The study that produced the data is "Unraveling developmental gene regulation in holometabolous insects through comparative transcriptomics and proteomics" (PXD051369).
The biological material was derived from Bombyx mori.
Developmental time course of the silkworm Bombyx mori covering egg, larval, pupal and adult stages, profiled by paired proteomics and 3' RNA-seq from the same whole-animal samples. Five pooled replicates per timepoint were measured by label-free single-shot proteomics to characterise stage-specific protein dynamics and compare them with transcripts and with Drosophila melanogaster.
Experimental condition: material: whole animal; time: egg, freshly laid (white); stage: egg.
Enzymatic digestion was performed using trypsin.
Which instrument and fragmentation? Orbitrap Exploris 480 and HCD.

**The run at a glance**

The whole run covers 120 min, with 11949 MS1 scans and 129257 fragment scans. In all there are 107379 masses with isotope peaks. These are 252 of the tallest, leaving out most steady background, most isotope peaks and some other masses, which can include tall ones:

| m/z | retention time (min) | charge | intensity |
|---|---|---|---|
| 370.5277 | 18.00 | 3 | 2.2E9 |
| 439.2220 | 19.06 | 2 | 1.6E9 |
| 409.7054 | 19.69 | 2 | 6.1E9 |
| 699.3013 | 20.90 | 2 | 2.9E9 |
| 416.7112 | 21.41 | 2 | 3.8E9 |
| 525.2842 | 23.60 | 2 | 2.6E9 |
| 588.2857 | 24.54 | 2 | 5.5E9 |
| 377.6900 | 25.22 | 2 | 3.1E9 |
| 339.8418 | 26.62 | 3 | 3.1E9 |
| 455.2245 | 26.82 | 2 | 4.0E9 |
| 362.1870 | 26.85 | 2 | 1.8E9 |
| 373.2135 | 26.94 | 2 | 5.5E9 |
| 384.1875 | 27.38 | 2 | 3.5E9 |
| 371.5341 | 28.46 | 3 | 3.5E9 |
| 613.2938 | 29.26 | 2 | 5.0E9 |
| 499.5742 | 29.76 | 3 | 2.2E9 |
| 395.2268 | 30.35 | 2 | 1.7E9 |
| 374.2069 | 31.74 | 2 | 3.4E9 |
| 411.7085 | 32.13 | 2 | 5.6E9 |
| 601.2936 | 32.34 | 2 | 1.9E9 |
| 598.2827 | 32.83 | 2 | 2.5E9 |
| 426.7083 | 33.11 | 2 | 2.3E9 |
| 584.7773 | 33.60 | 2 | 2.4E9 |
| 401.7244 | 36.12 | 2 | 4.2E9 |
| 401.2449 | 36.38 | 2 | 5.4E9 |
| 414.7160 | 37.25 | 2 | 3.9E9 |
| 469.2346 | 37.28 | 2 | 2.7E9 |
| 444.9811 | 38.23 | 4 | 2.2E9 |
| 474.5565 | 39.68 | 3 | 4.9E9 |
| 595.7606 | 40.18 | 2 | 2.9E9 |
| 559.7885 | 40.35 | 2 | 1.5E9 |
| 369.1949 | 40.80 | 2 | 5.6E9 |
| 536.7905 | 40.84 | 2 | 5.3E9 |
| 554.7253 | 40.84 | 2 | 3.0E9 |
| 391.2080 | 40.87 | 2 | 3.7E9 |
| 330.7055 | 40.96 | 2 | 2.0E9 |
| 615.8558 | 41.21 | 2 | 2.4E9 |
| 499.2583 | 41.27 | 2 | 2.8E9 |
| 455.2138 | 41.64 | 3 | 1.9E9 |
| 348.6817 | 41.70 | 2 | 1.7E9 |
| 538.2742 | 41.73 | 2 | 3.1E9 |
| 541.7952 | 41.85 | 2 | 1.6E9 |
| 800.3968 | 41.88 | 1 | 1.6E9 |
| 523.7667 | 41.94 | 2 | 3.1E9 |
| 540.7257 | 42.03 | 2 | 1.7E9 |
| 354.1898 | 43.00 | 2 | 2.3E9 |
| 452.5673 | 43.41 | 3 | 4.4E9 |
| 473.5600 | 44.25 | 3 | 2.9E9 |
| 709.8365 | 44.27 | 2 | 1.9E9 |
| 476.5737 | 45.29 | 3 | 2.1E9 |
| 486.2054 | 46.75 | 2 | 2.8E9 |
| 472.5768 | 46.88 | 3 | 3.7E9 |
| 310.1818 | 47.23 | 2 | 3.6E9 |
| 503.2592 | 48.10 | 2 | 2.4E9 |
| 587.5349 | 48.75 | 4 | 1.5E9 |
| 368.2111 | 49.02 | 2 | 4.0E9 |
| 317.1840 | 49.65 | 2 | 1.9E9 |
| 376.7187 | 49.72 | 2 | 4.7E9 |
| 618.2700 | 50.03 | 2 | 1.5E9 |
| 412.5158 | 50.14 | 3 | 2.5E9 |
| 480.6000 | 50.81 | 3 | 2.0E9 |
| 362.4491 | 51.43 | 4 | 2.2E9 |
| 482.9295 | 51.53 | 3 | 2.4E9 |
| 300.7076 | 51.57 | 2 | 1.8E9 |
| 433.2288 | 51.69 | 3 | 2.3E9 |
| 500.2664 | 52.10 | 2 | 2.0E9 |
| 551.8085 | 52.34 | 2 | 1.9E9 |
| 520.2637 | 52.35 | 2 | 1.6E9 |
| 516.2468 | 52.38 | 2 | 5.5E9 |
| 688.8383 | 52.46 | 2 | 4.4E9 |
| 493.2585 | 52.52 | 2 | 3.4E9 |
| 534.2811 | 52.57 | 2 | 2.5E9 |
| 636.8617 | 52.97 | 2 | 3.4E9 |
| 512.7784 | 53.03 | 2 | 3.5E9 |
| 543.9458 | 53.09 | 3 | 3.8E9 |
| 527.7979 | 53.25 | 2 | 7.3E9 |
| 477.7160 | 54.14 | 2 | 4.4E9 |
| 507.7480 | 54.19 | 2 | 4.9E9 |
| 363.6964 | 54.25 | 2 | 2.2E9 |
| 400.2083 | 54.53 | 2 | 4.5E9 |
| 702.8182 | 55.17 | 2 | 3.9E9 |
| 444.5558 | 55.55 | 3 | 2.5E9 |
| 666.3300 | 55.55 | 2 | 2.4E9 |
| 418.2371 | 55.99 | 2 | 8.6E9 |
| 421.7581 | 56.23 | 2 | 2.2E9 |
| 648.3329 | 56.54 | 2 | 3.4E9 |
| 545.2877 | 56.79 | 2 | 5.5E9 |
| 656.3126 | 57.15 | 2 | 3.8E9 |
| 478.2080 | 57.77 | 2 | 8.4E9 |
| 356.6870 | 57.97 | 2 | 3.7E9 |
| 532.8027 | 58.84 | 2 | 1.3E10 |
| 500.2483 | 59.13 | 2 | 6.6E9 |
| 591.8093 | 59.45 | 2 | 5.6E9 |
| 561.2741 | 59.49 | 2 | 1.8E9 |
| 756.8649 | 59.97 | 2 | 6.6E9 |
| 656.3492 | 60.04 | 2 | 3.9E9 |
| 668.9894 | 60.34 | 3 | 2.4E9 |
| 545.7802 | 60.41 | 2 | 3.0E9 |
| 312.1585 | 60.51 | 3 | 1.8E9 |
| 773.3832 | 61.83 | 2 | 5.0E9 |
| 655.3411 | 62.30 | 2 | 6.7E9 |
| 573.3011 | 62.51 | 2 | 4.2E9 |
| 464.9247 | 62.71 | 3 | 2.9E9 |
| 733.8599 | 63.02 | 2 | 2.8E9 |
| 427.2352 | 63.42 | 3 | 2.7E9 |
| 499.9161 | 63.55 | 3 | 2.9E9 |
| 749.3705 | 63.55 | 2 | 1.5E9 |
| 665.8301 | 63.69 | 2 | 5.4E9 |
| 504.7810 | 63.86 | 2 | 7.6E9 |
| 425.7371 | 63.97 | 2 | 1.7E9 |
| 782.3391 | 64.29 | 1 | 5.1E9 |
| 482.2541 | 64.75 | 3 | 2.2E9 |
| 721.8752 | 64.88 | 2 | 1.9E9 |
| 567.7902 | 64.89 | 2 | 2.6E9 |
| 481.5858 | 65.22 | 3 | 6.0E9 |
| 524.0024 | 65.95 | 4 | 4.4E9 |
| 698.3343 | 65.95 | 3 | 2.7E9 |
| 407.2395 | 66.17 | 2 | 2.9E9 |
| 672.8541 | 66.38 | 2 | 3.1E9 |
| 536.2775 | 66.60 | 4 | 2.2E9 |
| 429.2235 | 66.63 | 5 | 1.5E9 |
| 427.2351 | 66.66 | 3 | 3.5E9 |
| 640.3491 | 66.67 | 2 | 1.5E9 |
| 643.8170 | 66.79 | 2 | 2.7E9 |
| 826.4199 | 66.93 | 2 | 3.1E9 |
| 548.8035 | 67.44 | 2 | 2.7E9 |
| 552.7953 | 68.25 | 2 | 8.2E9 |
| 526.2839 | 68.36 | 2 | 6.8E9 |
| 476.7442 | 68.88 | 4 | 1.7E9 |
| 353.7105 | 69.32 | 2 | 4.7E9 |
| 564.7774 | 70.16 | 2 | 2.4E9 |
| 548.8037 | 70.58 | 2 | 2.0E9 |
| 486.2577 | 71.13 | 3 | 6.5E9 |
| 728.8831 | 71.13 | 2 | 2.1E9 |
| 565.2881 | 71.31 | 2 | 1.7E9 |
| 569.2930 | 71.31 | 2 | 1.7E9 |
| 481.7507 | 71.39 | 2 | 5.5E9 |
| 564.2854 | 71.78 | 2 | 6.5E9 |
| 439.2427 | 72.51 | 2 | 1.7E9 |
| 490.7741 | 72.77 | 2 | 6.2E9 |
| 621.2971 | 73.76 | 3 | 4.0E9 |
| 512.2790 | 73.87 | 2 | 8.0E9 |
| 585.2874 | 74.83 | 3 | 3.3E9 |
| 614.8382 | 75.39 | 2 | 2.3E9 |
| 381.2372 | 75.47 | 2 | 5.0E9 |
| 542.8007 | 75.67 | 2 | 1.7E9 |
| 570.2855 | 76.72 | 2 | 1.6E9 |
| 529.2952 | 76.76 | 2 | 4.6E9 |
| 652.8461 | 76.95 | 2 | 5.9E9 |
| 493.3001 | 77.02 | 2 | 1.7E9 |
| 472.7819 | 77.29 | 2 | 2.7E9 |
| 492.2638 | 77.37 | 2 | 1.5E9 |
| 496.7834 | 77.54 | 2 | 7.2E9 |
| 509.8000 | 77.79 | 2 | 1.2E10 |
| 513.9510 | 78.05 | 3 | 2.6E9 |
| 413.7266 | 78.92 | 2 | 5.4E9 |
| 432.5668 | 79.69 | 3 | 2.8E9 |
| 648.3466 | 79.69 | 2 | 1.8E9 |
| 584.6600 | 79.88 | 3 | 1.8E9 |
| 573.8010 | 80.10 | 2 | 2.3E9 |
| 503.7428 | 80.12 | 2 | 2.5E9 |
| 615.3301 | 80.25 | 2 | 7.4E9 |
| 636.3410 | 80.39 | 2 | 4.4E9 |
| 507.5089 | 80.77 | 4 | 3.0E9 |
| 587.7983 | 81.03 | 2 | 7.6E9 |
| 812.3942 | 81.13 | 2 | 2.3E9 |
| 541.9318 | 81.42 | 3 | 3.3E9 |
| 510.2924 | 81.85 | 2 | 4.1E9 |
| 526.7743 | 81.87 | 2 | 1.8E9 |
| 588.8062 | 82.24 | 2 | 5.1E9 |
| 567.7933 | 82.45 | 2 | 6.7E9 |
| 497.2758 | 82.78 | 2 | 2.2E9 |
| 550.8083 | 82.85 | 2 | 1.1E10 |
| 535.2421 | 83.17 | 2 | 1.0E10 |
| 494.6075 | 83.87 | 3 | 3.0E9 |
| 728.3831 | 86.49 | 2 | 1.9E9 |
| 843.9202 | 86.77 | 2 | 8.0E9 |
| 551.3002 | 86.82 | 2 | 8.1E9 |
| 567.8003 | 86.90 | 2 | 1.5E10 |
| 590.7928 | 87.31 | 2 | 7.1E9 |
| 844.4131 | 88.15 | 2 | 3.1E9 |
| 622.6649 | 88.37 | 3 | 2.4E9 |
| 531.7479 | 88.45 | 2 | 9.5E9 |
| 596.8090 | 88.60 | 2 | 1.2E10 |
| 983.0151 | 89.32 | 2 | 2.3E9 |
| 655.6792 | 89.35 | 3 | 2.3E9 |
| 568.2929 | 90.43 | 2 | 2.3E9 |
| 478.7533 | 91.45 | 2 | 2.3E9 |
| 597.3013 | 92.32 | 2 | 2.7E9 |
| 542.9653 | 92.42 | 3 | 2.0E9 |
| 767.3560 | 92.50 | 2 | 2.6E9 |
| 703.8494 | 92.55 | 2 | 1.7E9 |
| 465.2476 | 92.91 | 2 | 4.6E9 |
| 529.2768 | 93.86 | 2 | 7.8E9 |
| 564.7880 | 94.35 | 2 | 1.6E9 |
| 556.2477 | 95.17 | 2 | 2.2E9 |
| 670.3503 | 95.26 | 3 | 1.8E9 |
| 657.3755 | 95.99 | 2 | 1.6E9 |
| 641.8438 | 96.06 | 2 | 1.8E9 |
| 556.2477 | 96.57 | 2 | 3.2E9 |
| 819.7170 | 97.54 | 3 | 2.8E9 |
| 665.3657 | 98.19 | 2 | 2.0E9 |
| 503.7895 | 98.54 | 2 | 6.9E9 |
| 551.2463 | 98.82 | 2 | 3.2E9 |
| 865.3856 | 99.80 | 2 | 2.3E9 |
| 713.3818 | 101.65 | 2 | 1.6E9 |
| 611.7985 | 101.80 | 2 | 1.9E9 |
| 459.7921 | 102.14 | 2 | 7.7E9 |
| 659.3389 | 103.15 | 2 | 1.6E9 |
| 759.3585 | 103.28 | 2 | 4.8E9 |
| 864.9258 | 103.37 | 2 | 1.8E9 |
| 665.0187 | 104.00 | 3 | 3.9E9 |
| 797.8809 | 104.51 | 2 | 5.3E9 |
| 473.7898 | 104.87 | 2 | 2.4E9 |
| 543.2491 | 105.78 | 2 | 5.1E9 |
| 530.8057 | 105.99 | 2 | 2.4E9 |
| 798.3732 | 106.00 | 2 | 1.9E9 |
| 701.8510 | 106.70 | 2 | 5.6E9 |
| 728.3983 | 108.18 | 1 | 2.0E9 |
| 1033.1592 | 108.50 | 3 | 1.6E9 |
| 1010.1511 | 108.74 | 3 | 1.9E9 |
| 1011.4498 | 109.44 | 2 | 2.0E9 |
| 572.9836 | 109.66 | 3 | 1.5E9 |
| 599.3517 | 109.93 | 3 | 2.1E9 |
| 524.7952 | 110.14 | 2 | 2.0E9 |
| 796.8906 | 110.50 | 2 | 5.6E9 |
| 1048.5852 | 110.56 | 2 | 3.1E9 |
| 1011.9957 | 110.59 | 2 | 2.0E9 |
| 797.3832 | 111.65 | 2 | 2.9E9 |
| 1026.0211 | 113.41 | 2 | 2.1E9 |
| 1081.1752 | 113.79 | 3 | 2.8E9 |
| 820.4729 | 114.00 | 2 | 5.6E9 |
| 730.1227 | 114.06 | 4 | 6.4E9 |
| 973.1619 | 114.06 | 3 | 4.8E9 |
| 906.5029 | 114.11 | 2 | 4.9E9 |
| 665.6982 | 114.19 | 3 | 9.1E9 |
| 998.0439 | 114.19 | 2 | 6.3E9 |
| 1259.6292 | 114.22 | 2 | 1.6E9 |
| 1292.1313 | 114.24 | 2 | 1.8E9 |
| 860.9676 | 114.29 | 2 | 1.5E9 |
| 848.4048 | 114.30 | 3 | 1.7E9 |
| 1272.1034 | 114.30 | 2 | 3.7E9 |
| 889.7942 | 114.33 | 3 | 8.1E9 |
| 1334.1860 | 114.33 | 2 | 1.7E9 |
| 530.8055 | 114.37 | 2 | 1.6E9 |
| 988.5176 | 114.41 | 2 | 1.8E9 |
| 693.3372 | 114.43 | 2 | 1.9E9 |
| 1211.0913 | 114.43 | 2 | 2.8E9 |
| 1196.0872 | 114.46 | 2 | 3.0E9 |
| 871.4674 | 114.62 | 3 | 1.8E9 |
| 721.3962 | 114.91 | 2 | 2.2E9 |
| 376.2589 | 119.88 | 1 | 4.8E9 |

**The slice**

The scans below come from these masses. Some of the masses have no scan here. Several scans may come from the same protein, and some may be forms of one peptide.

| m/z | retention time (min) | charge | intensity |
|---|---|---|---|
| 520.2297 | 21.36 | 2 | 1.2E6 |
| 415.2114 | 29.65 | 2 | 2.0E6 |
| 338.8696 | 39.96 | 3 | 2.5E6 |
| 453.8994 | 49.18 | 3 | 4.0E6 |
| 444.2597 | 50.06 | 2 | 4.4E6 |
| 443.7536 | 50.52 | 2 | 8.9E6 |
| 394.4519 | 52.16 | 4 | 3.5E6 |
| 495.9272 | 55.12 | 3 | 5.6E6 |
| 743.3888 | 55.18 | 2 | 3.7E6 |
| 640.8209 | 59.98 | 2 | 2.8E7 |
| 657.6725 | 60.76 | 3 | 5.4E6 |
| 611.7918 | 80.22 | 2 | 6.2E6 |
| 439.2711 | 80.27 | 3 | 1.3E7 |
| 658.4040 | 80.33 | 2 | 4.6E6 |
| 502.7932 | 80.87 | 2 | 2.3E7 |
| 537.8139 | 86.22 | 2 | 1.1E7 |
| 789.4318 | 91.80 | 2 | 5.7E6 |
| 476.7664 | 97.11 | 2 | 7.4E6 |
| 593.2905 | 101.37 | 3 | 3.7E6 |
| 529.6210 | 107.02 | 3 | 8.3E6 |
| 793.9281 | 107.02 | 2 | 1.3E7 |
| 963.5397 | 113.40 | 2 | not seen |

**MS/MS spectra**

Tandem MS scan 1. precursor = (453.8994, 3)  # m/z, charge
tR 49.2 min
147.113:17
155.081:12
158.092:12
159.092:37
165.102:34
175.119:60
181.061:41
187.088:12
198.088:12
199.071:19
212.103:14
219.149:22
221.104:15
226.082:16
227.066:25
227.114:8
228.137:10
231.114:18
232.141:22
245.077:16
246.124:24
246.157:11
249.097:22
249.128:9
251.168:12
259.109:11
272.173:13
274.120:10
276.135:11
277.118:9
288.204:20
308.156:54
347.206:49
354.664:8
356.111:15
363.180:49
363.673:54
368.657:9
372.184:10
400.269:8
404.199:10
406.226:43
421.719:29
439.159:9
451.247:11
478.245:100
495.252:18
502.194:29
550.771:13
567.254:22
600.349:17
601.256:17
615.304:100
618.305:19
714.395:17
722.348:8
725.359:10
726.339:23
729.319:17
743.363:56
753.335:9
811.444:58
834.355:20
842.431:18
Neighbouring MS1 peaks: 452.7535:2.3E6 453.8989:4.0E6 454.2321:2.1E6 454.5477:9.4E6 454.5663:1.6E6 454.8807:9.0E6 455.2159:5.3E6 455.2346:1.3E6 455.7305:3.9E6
Ion assignments: 158.092 is y1-17, 159.092 is immonium W, 175.119 is y1, 259.109 is b2-17, 272.173 is y2, 276.135 is b2, 400.269 is y3, 406.226 is y7(2+), 600.349 is y5, 714.395 is y6, 811.444 is y7
Leading candidate: FQSWPNAEKPR - secure
Protein: Rho GTPase-activating protein 1 (A0A8R2LUN2)
Looks chimeric with: QDEFVQHMTAR, charge 3, m/z 454.55; its peaks: 246.157 is y2, 347.206 is y3, 478.245 is y4, 615.304 is y5, 743.363 is y6, 842.431 is y7

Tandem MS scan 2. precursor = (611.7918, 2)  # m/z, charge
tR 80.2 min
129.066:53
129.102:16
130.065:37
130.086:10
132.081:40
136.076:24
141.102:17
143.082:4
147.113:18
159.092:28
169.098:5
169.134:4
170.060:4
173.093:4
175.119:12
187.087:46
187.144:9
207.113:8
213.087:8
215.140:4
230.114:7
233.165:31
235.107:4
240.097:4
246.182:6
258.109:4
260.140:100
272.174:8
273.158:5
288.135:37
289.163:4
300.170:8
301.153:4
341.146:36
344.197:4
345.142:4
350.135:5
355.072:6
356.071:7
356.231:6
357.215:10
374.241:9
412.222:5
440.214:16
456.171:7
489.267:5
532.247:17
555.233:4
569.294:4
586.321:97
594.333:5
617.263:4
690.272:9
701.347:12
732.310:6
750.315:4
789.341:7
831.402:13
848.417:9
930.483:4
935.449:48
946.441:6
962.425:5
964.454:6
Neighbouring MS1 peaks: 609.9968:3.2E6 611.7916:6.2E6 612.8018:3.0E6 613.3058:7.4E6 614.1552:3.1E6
Ion assignments: 129.102 is y1-18, 130.086 is y1-17, 147.113 is y1, 159.092 is immonium W, 207.113 is internal SF-28, 213.087 is internal DP, 235.107 is internal SF, 246.182 is y2, 260.140 is a2, 288.135 is b2, 341.146 is internal PDQ, 350.135 is internal SFD, 356.231 is y3-18, 357.215 is y3-17, 374.241 is y3, 440.214 is internal PDQV, 456.171 is internal DPDQ, 489.267 is y4, 569.294 is y5-17, 586.321 is y5, 701.347 is y6, 848.417 is y7, 935.449 is y8
Leading candidate: TWSFDPDQVK - secure
Protein: Uncharacterized protein (A0A8R2AJ32)

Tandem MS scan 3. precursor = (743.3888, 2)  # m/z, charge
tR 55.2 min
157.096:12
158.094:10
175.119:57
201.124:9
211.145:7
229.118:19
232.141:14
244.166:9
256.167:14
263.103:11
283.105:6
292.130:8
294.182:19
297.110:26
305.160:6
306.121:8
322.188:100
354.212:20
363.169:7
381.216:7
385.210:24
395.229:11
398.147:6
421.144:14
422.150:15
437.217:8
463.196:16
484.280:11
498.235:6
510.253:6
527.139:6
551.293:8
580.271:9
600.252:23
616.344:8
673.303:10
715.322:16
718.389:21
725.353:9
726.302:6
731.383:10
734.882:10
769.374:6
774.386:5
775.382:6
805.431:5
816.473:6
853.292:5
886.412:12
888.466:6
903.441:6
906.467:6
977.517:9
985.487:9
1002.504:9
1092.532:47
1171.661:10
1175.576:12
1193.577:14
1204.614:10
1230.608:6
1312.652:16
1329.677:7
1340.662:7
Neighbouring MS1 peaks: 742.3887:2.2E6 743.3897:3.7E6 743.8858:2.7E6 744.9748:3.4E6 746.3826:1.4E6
Ion assignments: 157.096 is b2, 158.094 is y1-17, 175.119 is y1, 256.167 is b3, 385.210 is b4, 484.280 is b5, 551.293 is y10(2+), 616.344 is y5, 731.383 is y6, 734.882 is prec-17(2+), 886.412 is y8-17, 903.441 is y8, 985.487 is y9-17, 1002.504 is y9, 1230.608 is y11, 1312.652 is y12-17, 1329.677 is y12
Leading candidate: GVVEVVGDDEVGRR - secure
Protein: Rho GTPase-activating protein 1 (A0A8R2LUN2)

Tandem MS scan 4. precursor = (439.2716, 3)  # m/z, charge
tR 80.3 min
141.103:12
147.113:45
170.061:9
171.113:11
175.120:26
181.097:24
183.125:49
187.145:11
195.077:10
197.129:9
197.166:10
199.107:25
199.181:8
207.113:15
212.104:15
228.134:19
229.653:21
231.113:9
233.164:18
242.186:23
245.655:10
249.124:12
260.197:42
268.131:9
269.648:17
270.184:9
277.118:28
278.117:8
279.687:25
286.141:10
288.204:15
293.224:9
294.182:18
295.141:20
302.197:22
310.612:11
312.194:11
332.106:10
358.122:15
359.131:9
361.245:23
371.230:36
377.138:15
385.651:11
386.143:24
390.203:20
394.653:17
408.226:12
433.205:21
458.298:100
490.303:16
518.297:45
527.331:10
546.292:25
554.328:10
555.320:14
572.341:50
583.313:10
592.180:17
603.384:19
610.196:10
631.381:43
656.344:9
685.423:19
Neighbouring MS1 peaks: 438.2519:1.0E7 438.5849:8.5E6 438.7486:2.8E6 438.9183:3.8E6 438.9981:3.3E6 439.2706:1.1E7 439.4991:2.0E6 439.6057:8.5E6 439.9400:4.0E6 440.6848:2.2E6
Ion assignments: 147.113 is y1, 229.653 is y4(2+), 242.186 is b2, 260.197 is y2, 294.182 is internal PTL-18, 312.194 is internal PTL, 361.245 is y3, 371.230 is b3, 390.203 is internal EFI, 458.298 is y4, 490.303 is a4, 518.297 is b4, 554.328 is y5-18, 572.341 is y5, 603.384 is a5, 631.381 is b5, 685.423 is y6
Leading candidate: LKEFIINPTLK - uncertain; or LKEFIINPTIK - uncertain
The I/L forms fit the peaks equally well.
Protein: Oligomycin sensitivity conferral protein (733114, Q1HPX2)

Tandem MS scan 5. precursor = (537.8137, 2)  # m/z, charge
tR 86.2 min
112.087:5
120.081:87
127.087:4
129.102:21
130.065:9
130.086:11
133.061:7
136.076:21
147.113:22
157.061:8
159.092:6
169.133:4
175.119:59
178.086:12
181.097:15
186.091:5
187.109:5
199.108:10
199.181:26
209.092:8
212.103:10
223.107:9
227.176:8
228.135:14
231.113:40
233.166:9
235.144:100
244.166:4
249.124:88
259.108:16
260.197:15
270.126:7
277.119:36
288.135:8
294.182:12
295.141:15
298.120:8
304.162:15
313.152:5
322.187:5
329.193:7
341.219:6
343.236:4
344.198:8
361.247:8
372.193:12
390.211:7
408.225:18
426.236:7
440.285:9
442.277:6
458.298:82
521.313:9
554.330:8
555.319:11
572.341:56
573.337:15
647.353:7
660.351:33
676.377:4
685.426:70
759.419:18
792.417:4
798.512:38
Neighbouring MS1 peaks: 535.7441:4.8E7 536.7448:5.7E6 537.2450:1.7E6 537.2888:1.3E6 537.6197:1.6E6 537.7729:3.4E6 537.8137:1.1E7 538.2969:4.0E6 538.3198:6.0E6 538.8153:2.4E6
Ion assignments: 120.081 is immonium F, 129.102 is y1-18, 130.086 is y1-17, 147.113 is y1, 181.097 is internal PT-18, 199.108 is internal PT, 199.181 is internal II-28, 212.103 is internal NP, 227.176 is internal II, 228.135 is internal IN, 249.124 is a2, 259.108 is b2-18, 260.197 is y2, 277.119 is b2, 295.141 is internal NPT-18, 313.152 is internal NPT, 341.219 is internal IIN, 343.236 is y3-18, 361.247 is y3, 372.193 is b3-18, 426.236 is internal INPT, 440.285 is y4-18, 458.298 is y4, 554.330 is y5-18, 555.319 is y5-17, 572.341 is y5, 685.426 is y6, 798.512 is y7
Leading candidate: EFIINPTLK - uncertain; or EFIINPTIK - uncertain
The I/L forms fit the peaks equally well.
Protein: Oligomycin sensitivity conferral protein (733114, Q1HPX2)

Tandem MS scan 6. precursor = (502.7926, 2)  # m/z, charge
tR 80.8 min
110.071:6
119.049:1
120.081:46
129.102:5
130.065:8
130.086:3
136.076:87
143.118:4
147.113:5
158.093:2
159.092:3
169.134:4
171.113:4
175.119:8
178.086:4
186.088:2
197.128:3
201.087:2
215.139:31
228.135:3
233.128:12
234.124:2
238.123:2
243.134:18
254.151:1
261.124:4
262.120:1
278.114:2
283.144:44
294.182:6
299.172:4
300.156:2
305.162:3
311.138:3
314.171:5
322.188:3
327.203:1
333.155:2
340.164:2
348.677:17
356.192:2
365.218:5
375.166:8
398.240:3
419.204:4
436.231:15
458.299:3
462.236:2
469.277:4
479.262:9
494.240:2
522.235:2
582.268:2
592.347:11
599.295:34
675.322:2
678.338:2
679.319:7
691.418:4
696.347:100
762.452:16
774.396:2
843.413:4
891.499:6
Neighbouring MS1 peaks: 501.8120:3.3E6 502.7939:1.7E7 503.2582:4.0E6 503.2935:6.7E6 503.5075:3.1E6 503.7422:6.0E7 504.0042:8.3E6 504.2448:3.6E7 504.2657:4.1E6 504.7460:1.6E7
Ion assignments: 120.081 is immonium F, 129.102 is y1-18, 130.086 is y1-17, 147.113 is y1, 215.139 is a2, 243.134 is b2, 294.182 is y2, 299.172 is internal INA, 300.156 is internal EAV, 314.171 is b3, 327.203 is internal VIN, 333.155 is internal NAF, 365.218 is y3, 398.240 is internal AVIN, 462.236 is y4-17, 479.262 is y4, 592.347 is y5, 691.418 is y6, 762.452 is y7, 891.499 is y8
Leading candidate: LEAVINAFK - secure
Protein: Oligomycin sensitivity conferral protein (733114, Q1HPX2)
Looks chimeric with: YFPYNFR, charge 2, m/z 503.74; its peaks: 175.119 is y1, 311.138 is b2, 322.188 is y2, 436.231 is y3, 599.295 is y4, 696.347 is y5, 843.413 is y6

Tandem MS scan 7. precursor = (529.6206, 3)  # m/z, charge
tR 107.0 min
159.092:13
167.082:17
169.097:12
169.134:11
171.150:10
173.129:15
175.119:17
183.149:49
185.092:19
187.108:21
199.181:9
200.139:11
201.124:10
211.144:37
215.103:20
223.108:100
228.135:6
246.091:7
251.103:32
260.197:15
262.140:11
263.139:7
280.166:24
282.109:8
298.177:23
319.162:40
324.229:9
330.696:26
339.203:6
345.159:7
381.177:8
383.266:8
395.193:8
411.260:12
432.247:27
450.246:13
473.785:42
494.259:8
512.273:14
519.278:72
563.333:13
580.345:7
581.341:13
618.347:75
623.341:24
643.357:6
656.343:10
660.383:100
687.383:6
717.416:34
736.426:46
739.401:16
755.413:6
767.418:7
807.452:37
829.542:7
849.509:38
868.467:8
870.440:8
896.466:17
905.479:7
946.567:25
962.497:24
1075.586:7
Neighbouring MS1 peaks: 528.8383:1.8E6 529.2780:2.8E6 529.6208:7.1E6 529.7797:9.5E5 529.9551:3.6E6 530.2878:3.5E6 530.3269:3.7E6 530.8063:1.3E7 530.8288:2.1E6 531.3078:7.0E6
Ion assignments: 187.108 is a2, 215.103 is b2, 228.135 is internal IGG, 246.091 is internal GGM, 262.140 is y2, 280.166 is internal PSL-18, 298.177 is internal PSL, 319.162 is y3, 345.159 is internal GGMV, 381.177 is b4-18, 411.260 is internal PSLI, 432.247 is y4, 494.259 is b5-18, 512.273 is b5, 519.278 is y5, 618.347 is y6, 717.416 is y7, 739.401 is b8, 870.440 is b9, 905.479 is y9, 962.497 is y10, 1075.586 is y11
Leading candidate: VDPSLIGGMVVSIGDK - secure
Protein: Oligomycin sensitivity conferral protein (733114, Q1HPX2)
Looks chimeric with: IPLISFELK, charge 2, m/z 530.33; its peaks: 211.144 is b2, 260.197 is y2, 324.229 is b3, 623.341 is y5, 736.426 is y6, 849.509 is y7, 946.567 is y8

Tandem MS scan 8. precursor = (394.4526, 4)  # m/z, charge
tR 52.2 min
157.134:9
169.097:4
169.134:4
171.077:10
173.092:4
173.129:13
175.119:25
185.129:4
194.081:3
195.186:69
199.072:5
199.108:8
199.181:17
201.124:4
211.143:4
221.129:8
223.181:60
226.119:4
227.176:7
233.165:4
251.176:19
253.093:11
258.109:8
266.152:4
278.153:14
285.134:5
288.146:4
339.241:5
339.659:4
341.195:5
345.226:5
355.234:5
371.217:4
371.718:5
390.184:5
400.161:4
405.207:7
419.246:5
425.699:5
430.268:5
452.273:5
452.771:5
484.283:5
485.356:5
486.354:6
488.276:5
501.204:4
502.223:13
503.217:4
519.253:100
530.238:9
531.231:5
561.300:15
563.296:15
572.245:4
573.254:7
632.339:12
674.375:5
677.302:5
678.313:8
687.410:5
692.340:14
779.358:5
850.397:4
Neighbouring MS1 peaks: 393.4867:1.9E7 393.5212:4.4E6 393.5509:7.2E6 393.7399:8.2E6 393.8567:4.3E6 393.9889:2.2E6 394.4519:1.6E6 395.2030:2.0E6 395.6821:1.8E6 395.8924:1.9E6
Ion assignments: none
Leading candidate: unidentified

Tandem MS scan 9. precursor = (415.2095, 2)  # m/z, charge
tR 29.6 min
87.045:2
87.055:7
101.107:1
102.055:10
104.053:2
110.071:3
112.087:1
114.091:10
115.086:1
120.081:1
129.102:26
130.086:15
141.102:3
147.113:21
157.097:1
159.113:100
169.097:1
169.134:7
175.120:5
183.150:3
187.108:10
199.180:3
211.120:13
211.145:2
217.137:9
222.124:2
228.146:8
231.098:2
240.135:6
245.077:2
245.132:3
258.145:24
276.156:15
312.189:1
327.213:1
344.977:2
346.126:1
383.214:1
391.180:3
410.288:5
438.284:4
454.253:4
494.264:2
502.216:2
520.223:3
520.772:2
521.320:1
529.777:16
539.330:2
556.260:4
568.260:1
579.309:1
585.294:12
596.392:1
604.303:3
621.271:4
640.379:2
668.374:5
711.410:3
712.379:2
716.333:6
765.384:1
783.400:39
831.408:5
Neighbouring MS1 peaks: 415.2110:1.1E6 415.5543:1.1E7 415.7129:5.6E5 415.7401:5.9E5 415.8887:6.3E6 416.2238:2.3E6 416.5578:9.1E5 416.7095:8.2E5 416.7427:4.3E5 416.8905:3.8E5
Ion assignments: 104.053 is immonium M, 110.071 is immonium H, 112.087 is immonium R-17, 175.120 is y1, 217.137 is a2, 245.132 is b2, 383.214 is y3, 454.253 is y4, 585.294 is y5, 716.333 is y6
Leading candidate: IMMAAHR - probable
Protein: Oligomycin sensitivity conferral protein (733114, Q1HPX2)
Looks chimeric with: SVARPITEDEK, charge 3, m/z 415.56; its peaks: 147.113 is y1, 187.108 is b2, 258.145 is b3, 276.156 is y2, 391.180 is y3, 520.223 is y4, 621.271 is y5, 831.408 is y7

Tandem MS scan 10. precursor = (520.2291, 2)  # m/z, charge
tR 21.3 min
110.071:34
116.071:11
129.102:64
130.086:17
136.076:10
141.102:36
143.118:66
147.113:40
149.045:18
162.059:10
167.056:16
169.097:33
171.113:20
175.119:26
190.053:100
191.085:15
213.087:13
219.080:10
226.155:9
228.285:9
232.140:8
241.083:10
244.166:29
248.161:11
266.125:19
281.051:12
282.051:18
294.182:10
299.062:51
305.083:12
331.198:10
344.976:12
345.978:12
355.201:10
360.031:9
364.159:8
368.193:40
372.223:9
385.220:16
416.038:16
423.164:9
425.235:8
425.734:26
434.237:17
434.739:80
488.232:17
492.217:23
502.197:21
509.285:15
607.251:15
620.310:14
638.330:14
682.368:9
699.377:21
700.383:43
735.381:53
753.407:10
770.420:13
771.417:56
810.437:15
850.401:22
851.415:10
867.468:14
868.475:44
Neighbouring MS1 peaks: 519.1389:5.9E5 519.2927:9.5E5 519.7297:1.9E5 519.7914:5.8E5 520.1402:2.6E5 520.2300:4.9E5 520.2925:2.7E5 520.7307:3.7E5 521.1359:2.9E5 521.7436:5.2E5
Ion assignments: 110.071 is immonium H, 129.102 is y1-18, 130.086 is y1-17, 147.113 is y1, 162.059 is a1, 190.053 is b1, 226.155 is y2-18, 241.083 is b2-64, 244.166 is y2, 305.083 is b2, 355.201 is y3-17, 364.159 is internal PEH, 368.193 is y6(2+), 372.223 is y3, 488.232 is prec-64(2+), 492.217 is internal PEHQ, 509.285 is y4, 620.310 is y5-18, 638.330 is y5, 735.381 is y6, 850.401 is y7
Leading candidate: (+42.01)-M(+15.99)DPEHQPK - secure
Protein: Rho GTPase-activating protein 1 (A0A8R2LUN2)

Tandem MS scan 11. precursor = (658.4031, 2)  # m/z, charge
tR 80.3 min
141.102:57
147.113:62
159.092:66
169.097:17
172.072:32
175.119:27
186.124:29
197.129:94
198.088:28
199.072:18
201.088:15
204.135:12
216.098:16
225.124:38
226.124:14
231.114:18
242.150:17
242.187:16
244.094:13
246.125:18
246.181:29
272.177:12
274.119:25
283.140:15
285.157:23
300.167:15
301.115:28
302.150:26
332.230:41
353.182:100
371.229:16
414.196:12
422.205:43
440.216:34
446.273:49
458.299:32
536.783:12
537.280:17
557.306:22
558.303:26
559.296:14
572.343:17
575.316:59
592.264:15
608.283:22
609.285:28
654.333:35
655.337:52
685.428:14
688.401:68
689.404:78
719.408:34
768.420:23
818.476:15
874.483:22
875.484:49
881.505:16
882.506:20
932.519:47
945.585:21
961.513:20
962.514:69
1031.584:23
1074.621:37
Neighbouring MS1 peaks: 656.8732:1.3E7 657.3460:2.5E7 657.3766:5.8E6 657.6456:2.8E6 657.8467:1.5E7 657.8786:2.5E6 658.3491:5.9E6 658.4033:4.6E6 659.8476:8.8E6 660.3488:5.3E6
Ion assignments: 147.113 is y1, 242.187 is b2, 371.229 is b3, 458.299 is y4, 572.343 is y5, 685.428 is y6, 945.585 is y8, 1074.621 is y9
Leading candidate: LKEFIINPTLK - uncertain; or LKEFIINPTIK - uncertain
The I/L forms fit the peaks equally well.
Protein: Oligomycin sensitivity conferral protein (733114, Q1HPX2)

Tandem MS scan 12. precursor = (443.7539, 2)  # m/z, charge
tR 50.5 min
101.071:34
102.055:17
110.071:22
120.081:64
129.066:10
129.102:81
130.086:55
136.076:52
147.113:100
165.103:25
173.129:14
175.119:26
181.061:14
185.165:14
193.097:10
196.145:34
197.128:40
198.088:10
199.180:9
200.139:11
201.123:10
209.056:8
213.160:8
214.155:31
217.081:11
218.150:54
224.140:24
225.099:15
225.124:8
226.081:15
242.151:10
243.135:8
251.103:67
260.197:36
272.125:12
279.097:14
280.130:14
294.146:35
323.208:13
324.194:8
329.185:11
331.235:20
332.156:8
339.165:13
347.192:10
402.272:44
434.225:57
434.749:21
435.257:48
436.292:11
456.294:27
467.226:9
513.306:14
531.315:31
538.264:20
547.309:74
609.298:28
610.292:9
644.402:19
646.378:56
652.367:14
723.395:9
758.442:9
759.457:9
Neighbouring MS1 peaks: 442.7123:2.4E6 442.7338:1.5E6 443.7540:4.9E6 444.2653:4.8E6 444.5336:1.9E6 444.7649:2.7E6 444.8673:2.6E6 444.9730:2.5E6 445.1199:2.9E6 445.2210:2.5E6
Ion assignments: 101.071 is a1, 102.055 is immonium E, 129.102 is y1-18, 130.086 is y1-17, 147.113 is y1, 225.099 is b2-18, 226.081 is b2-17, 260.197 is y2, 272.125 is internal EAA, 331.235 is y3, 339.165 is b3-17, 402.272 is y4, 434.749 is prec-18(2+), 467.226 is b4-18, 513.306 is y5-18, 531.315 is y5, 538.264 is b5-18, 609.298 is b6-18, 644.402 is y6, 758.442 is y7
Leading candidate: QNLEAALK - secure
Protein: Oligomycin sensitivity conferral protein (733114, Q1HPX2)

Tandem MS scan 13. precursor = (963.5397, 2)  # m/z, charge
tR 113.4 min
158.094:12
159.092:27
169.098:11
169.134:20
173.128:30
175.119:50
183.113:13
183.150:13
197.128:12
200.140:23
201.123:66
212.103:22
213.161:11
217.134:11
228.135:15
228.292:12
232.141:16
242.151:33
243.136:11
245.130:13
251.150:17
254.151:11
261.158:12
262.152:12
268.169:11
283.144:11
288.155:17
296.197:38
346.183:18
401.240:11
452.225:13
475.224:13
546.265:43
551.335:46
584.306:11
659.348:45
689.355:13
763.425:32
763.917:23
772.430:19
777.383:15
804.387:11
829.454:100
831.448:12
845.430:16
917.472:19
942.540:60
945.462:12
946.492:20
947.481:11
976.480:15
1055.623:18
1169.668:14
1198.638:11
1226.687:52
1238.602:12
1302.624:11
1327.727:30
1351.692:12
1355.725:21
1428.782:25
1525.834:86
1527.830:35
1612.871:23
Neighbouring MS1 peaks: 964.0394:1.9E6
Ion assignments: 158.094 is y1-17, 173.128 is a2, 175.119 is y1, 183.113 is b2-18, 200.140 is internal NL-28, 201.123 is b2, 228.135 is internal NL, 232.141 is y2, 288.155 is internal SLS, 296.197 is b3-18, 346.183 is y3, 401.240 is b4, 475.224 is y4, 546.265 is y5, 584.306 is internal PTTGNL, 659.348 is y6, 763.425 is y15(2+), 772.430 is y7, 829.454 is y8, 942.540 is y9, 1055.623 is y10, 1169.668 is y11, 1226.687 is y12, 1327.727 is y13, 1428.782 is y14, 1525.834 is y15, 1612.871 is y16
Leading candidate: ISLSPTTGNLLGLLAENGR - secure
Protein: Oligomycin sensitivity conferral protein (733114, Q1HPX2)

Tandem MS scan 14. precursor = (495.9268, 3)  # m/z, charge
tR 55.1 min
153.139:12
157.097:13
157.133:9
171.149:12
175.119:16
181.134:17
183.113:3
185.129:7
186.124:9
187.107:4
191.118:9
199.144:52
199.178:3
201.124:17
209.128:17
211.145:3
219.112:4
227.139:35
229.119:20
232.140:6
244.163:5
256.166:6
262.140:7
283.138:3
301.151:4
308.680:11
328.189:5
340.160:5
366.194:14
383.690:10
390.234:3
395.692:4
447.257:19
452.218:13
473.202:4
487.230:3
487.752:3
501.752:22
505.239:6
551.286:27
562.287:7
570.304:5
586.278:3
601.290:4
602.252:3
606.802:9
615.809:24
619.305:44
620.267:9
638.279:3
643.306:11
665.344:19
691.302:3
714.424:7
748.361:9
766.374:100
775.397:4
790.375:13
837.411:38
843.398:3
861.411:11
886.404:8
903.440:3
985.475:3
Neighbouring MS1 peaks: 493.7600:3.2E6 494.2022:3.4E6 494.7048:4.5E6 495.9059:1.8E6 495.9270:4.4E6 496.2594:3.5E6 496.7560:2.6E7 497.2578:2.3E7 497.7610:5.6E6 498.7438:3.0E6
The same neutral mass as scan 3, at another charge and at about the same time. The peaks in common include scan 3's b2, b3, y1 and y10(2+).
Ion assignments: 157.097 is b2, 175.119 is y1, 256.166 is b3, 308.680 is y5(2+), 328.189 is internal VVE, 366.194 is y6(2+), 452.218 is y8(2+), 501.752 is y9(2+), 551.286 is y10(2+), 606.802 is y11-18(2+), 615.809 is y11(2+), 665.344 is y12(2+), 886.404 is y8-17, 985.475 is y9-17
Leading candidate: GVVEVVGDDEVGRR - secure
Protein: Rho GTPase-activating protein 1 (A0A8R2LUN2)

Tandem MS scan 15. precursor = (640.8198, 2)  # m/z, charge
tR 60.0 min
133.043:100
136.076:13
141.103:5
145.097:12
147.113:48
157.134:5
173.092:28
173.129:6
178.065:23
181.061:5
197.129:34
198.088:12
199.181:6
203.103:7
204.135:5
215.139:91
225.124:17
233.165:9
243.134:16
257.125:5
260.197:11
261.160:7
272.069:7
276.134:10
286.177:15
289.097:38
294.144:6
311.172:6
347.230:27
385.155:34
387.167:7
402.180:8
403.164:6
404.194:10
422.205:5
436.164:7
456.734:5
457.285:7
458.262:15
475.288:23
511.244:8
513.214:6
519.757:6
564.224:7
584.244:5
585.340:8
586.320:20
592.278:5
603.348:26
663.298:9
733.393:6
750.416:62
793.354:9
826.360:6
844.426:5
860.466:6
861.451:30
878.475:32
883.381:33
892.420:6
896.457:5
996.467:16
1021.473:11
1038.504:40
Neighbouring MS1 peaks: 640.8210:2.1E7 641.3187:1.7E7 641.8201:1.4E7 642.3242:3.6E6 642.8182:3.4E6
Ion assignments: 133.043 is immonium C(cam), 147.113 is y1, 215.139 is a2, 225.124 is b2-18, 243.134 is b2, 257.125 is internal QQ, 260.197 is y2, 276.134 is internal QF, 289.097 is internal C(+57.02)Q, 347.230 is y3, 385.155 is b3-18, 402.180 is internal LC(+57.02)Q, 403.164 is b3, 404.194 is internal QFQ, 436.164 is internal C(+57.02)QF, 458.262 is y4-17, 475.288 is y4, 511.244 is y8-17(2+), 513.214 is b4-18, 519.757 is y8(2+), 564.224 is internal C(+57.02)QFQ, 585.340 is y5-18, 586.320 is y5-17, 603.348 is y5, 733.393 is y6-17, 750.416 is y6, 860.466 is y7-18, 861.451 is y7-17, 878.475 is y7, 1021.473 is y8-17, 1038.504 is y8
Leading candidate: ELC(+57.02)QFQQSIK - secure
Protein: Oligomycin sensitivity conferral protein (733114, Q1HPX2)

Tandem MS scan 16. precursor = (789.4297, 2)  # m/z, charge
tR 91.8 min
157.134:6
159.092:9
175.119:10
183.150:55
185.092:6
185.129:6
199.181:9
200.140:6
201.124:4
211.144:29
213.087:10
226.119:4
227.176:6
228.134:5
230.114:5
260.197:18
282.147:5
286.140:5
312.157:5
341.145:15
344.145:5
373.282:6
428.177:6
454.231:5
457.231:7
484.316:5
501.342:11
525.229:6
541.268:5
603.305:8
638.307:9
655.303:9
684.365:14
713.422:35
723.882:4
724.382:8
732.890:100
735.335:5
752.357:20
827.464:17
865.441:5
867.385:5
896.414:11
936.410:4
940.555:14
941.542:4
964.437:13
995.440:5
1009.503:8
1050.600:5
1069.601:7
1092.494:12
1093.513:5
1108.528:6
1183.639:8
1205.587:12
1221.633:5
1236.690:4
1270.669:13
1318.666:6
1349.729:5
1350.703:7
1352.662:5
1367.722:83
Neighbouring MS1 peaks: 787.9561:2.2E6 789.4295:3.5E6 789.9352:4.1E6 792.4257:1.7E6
Ion assignments: 183.150 is a2, 185.092 is internal PS, 199.181 is internal LL-28, 200.140 is internal LN-28, 211.144 is b2, 213.087 is internal PD, 227.176 is internal LL, 228.134 is internal LN, 260.197 is y2, 282.147 is internal PPS, 341.145 is internal PDQ, 373.282 is y3, 428.177 is internal PSNE, 454.231 is internal ELNP, 484.316 is y4-17, 501.342 is y4, 525.229 is internal PPSNE, 655.303 is internal PSNELN, 684.365 is y12(2+), 713.422 is y6, 723.882 is y13-18(2+), 724.382 is y13-17(2+), 732.890 is y13(2+), 827.464 is y7, 865.441 is b8, 940.555 is y8, 1069.601 is y9, 1183.639 is y10, 1205.587 is b11, 1270.669 is y11, 1318.666 is b12, 1350.703 is y12-17, 1367.722 is y12
Leading candidate: LPPSNELNPDQLLK - secure
Protein: Rho GTPase-activating protein 1 (A0A8R2LUN2)

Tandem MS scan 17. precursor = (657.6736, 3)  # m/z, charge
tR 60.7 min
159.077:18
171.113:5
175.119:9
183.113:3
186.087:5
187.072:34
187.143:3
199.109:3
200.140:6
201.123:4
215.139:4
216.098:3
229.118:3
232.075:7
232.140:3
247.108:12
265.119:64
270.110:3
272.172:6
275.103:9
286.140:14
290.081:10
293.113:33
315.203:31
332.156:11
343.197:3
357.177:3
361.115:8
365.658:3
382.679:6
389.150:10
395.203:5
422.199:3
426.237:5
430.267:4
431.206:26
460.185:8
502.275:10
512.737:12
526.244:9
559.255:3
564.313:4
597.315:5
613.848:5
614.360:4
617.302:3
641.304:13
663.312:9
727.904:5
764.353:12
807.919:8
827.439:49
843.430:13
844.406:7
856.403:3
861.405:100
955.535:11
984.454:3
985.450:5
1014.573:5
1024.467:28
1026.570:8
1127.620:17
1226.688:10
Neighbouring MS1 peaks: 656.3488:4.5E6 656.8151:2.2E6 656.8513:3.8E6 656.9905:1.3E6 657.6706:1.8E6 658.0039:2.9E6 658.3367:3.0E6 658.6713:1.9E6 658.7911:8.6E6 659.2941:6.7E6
Ion assignments: 159.077 is a2, 175.119 is y1, 187.072 is b2, 286.140 is b3, 357.177 is b4, 389.150 is internal C(+57.02)EV, 460.185 is internal EVAC(+57.02), 502.275 is y4, 564.313 is y10(2+), 613.848 is y11(2+), 617.302 is y5, 727.904 is y13(2+), 807.919 is y14(2+), 827.439 is y7, 843.430 is y15(2+), 955.535 is y8, 1026.570 is y9, 1127.620 is y10, 1226.688 is y11
Leading candidate: GEVAC(+57.02)EVVTAKPLDQAQR - secure
Protein: Oligomycin sensitivity conferral protein (733114, Q1HPX2)

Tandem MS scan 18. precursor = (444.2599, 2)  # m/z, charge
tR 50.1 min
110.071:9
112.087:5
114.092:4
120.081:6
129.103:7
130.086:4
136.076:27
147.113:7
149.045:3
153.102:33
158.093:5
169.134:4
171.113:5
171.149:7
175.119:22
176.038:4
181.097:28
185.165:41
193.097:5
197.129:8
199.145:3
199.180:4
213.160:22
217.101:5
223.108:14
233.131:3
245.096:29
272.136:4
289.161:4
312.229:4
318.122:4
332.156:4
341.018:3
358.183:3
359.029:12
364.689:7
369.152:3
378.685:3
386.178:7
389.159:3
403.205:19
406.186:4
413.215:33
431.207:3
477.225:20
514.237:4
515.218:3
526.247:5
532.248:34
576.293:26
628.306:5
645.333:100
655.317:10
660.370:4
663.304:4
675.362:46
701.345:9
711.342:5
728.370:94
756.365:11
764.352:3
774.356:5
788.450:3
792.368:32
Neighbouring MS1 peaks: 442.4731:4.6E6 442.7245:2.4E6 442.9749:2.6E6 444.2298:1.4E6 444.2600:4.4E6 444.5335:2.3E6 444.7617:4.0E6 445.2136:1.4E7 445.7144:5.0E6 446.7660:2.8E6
Ion assignments: 112.087 is immonium R-17, 158.093 is y1-17, 175.119 is y1, 185.165 is a2, 213.160 is b2, 312.229 is b3, 318.122 is y2-17, 389.159 is y3-17, 406.186 is y3, 477.225 is y4, 576.293 is y5, 675.362 is y6, 788.450 is y7
Leading candidate: VIVVAAC(+57.02)R - secure
Protein: Rho GTPase-activating protein 1 (A0A8R2LUN2)

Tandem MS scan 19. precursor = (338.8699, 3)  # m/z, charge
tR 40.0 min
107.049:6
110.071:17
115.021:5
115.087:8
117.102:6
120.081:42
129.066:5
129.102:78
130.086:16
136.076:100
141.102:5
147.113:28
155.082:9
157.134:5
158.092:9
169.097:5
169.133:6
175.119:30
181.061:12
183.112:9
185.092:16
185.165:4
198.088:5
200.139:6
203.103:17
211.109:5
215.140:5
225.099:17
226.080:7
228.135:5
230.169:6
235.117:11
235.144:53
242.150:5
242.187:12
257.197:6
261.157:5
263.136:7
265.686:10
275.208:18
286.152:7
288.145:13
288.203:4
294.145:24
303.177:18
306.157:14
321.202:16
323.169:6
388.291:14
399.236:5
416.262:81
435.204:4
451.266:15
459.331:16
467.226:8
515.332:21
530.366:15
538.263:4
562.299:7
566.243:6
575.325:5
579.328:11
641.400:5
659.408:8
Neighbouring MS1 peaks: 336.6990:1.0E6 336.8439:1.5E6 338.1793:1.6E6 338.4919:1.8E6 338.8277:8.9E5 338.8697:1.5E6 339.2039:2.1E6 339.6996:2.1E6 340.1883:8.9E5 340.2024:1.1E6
Compared with scan 12, this peptide measures about 128.09 Da heavier. Shared peaks include that scan's y1. Moved by the same mass: scan 12's y2 to 388.291 (y3 here), y3 to 459.331 (y4 here), y4 to 530.366 (y5 here), y5 to 659.408 (y6 here).
Ion assignments: 129.102 is y1-18, 130.086 is y1-17, 147.113 is y1, 225.099 is b2-18, 226.080 is b2-17, 230.169 is y4(2+), 257.197 is y2-18, 265.686 is y5(2+), 275.208 is y2, 321.202 is y6-18(2+), 388.291 is y3, 459.331 is y4, 467.226 is b4-18, 530.366 is y5, 538.263 is b5-18, 641.400 is y6-18, 659.408 is y6
Leading candidate: QNLEAALKK - secure
Protein: Oligomycin sensitivity conferral protein (733114, Q1HPX2)

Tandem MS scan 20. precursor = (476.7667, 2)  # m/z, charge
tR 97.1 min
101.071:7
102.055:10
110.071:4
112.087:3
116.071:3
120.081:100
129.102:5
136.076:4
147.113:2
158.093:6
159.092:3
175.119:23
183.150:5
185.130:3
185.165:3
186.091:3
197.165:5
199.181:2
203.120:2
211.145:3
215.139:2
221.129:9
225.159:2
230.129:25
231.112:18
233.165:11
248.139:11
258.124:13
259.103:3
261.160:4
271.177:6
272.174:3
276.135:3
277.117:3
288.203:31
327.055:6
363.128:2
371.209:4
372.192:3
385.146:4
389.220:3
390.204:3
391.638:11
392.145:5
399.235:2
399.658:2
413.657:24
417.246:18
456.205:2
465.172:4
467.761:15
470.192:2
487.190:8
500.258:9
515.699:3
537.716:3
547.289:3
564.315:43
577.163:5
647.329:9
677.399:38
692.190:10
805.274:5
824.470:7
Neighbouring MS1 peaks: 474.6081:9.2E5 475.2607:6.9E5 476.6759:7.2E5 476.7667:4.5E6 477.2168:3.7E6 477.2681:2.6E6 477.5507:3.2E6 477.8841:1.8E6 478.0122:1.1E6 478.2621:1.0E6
Ion assignments: 101.071 is a1, 102.055 is immonium E, 112.087 is immonium R-17, 120.081 is immonium F, 158.093 is y1-17, 175.119 is y1, 233.165 is internal FL-28, 248.139 is a2, 258.124 is b2-18, 261.160 is internal FL, 271.177 is y2-17, 276.135 is b2, 277.117 is internal FE, 288.203 is y2, 371.209 is b3-18, 372.192 is b3-17, 389.220 is b3, 390.204 is internal LFE, 399.235 is y3-18, 417.246 is y3, 467.761 is prec-18(2+), 547.289 is y4-17, 564.315 is y4, 677.399 is y5, 824.470 is y6
Leading candidate: QFLFEIR - secure
Protein: Uncharacterized protein (A0A8R2AJ32)

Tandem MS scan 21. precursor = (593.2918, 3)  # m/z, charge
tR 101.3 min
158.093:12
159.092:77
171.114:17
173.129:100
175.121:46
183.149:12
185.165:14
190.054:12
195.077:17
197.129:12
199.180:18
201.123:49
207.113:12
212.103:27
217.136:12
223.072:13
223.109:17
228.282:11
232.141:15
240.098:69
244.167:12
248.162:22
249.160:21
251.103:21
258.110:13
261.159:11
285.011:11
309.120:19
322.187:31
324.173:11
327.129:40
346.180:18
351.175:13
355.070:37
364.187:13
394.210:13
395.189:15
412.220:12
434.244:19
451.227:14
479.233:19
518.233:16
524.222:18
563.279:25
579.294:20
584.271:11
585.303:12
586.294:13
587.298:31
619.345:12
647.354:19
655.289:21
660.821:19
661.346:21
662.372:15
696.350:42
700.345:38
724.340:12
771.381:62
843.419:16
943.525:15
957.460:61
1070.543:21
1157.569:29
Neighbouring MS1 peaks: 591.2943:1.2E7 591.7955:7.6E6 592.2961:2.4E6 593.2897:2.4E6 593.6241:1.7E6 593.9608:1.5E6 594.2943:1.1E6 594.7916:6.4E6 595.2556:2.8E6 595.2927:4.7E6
Ion assignments: 159.092 is immonium W, 240.098 is b2-18, 248.162 is y2, 258.110 is b2, 327.129 is b3-18, 346.180 is internal SLY-18, 364.187 is internal SLY, 434.244 is y3, 479.233 is y7(2+), 563.279 is y4, 579.294 is y9(2+), 660.821 is y10(2+), 700.345 is y5, 771.381 is y6, 957.460 is y7, 1070.543 is y8, 1157.569 is y9
Leading candidate: EQSLYSLWAHEWTK - secure
Protein: Uncharacterized protein (A0A8R2AJ32)

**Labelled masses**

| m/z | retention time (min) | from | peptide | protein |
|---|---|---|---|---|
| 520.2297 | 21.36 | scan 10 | (+42.01)-M(+15.99)DPEHQPK | Rho GTPase-activating protein 1 (A0A8R2LUN2) |
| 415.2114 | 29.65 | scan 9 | IMMAAHR | Oligomycin sensitivity conferral protein (Q1HPX2) |
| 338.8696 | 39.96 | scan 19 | QNLEAALKK | Oligomycin sensitivity conferral protein (Q1HPX2) |
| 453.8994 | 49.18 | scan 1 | FQSWPNAEKPR | Rho GTPase-activating protein 1 (A0A8R2LUN2) |
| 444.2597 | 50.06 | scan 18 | VIVVAAC(+57.02)R | Rho GTPase-activating protein 1 (A0A8R2LUN2) |
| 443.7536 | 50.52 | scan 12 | QNLEAALK | Oligomycin sensitivity conferral protein (Q1HPX2) |
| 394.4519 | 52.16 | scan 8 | no label | - |
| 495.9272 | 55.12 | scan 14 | GVVEVVGDDEVGRR | Rho GTPase-activating protein 1 (A0A8R2LUN2) |
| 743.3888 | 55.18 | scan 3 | GVVEVVGDDEVGRR | Rho GTPase-activating protein 1 (A0A8R2LUN2) |
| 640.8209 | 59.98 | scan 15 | ELC(+57.02)QFQQSIK | Oligomycin sensitivity conferral protein (Q1HPX2) |
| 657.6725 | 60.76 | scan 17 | GEVAC(+57.02)EVVTAKPLDQAQR | Oligomycin sensitivity conferral protein (Q1HPX2) |
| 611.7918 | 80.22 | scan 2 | TWSFDPDQVK | Uncharacterized protein (A0A8R2AJ32) |
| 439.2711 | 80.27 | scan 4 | LKEFIINPTLK (I or L uncertain) | Oligomycin sensitivity conferral protein (Q1HPX2) |
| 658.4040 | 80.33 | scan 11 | LKEFIINPTLK (I or L uncertain) | Oligomycin sensitivity conferral protein (Q1HPX2) |
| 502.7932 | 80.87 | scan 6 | LEAVINAFK | Oligomycin sensitivity conferral protein (Q1HPX2) |
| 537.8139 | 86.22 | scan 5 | EFIINPTLK (I or L uncertain) | Oligomycin sensitivity conferral protein (Q1HPX2) |
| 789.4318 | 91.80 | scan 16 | LPPSNELNPDQLLK | Rho GTPase-activating protein 1 (A0A8R2LUN2) |
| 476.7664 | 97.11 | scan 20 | QFLFEIR | Uncharacterized protein (A0A8R2AJ32) |
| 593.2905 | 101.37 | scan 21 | EQSLYSLWAHEWTK | Uncharacterized protein (A0A8R2AJ32) |
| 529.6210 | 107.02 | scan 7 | VDPSLIGGMVVSIGDK | Oligomycin sensitivity conferral protein (Q1HPX2) |
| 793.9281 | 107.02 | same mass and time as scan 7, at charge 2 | VDPSLIGGMVVSIGDK | Oligomycin sensitivity conferral protein (Q1HPX2) |
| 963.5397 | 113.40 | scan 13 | ISLSPTTGNLLGLLAENGR | Oligomycin sensitivity conferral protein (Q1HPX2) |

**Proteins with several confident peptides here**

- Scans 1, 3, 10, 14, 16 and 18: 5 peptides of Rho GTPase-activating protein 1 (A0A8R2LUN2). These scans cover residues 1-8, 114-149 and 400-410 of its 493 residues.
- Scans 2, 20 and 21: 3 peptides of Uncharacterized protein (A0A8R2AJ32). These scans cover residues 83-92, 108-121 and 196-202 of its 262 residues.
- Scans 4, 5, 6, 7, 9, 11, 12, 13, 15, 17 and 19: 10 peptides of Oligomycin sensitivity conferral protein (733114, Q1HPX2). These scans cover residues 56-65, 70-80, 85-103, 107-149 and 163-178 of its 199 residues.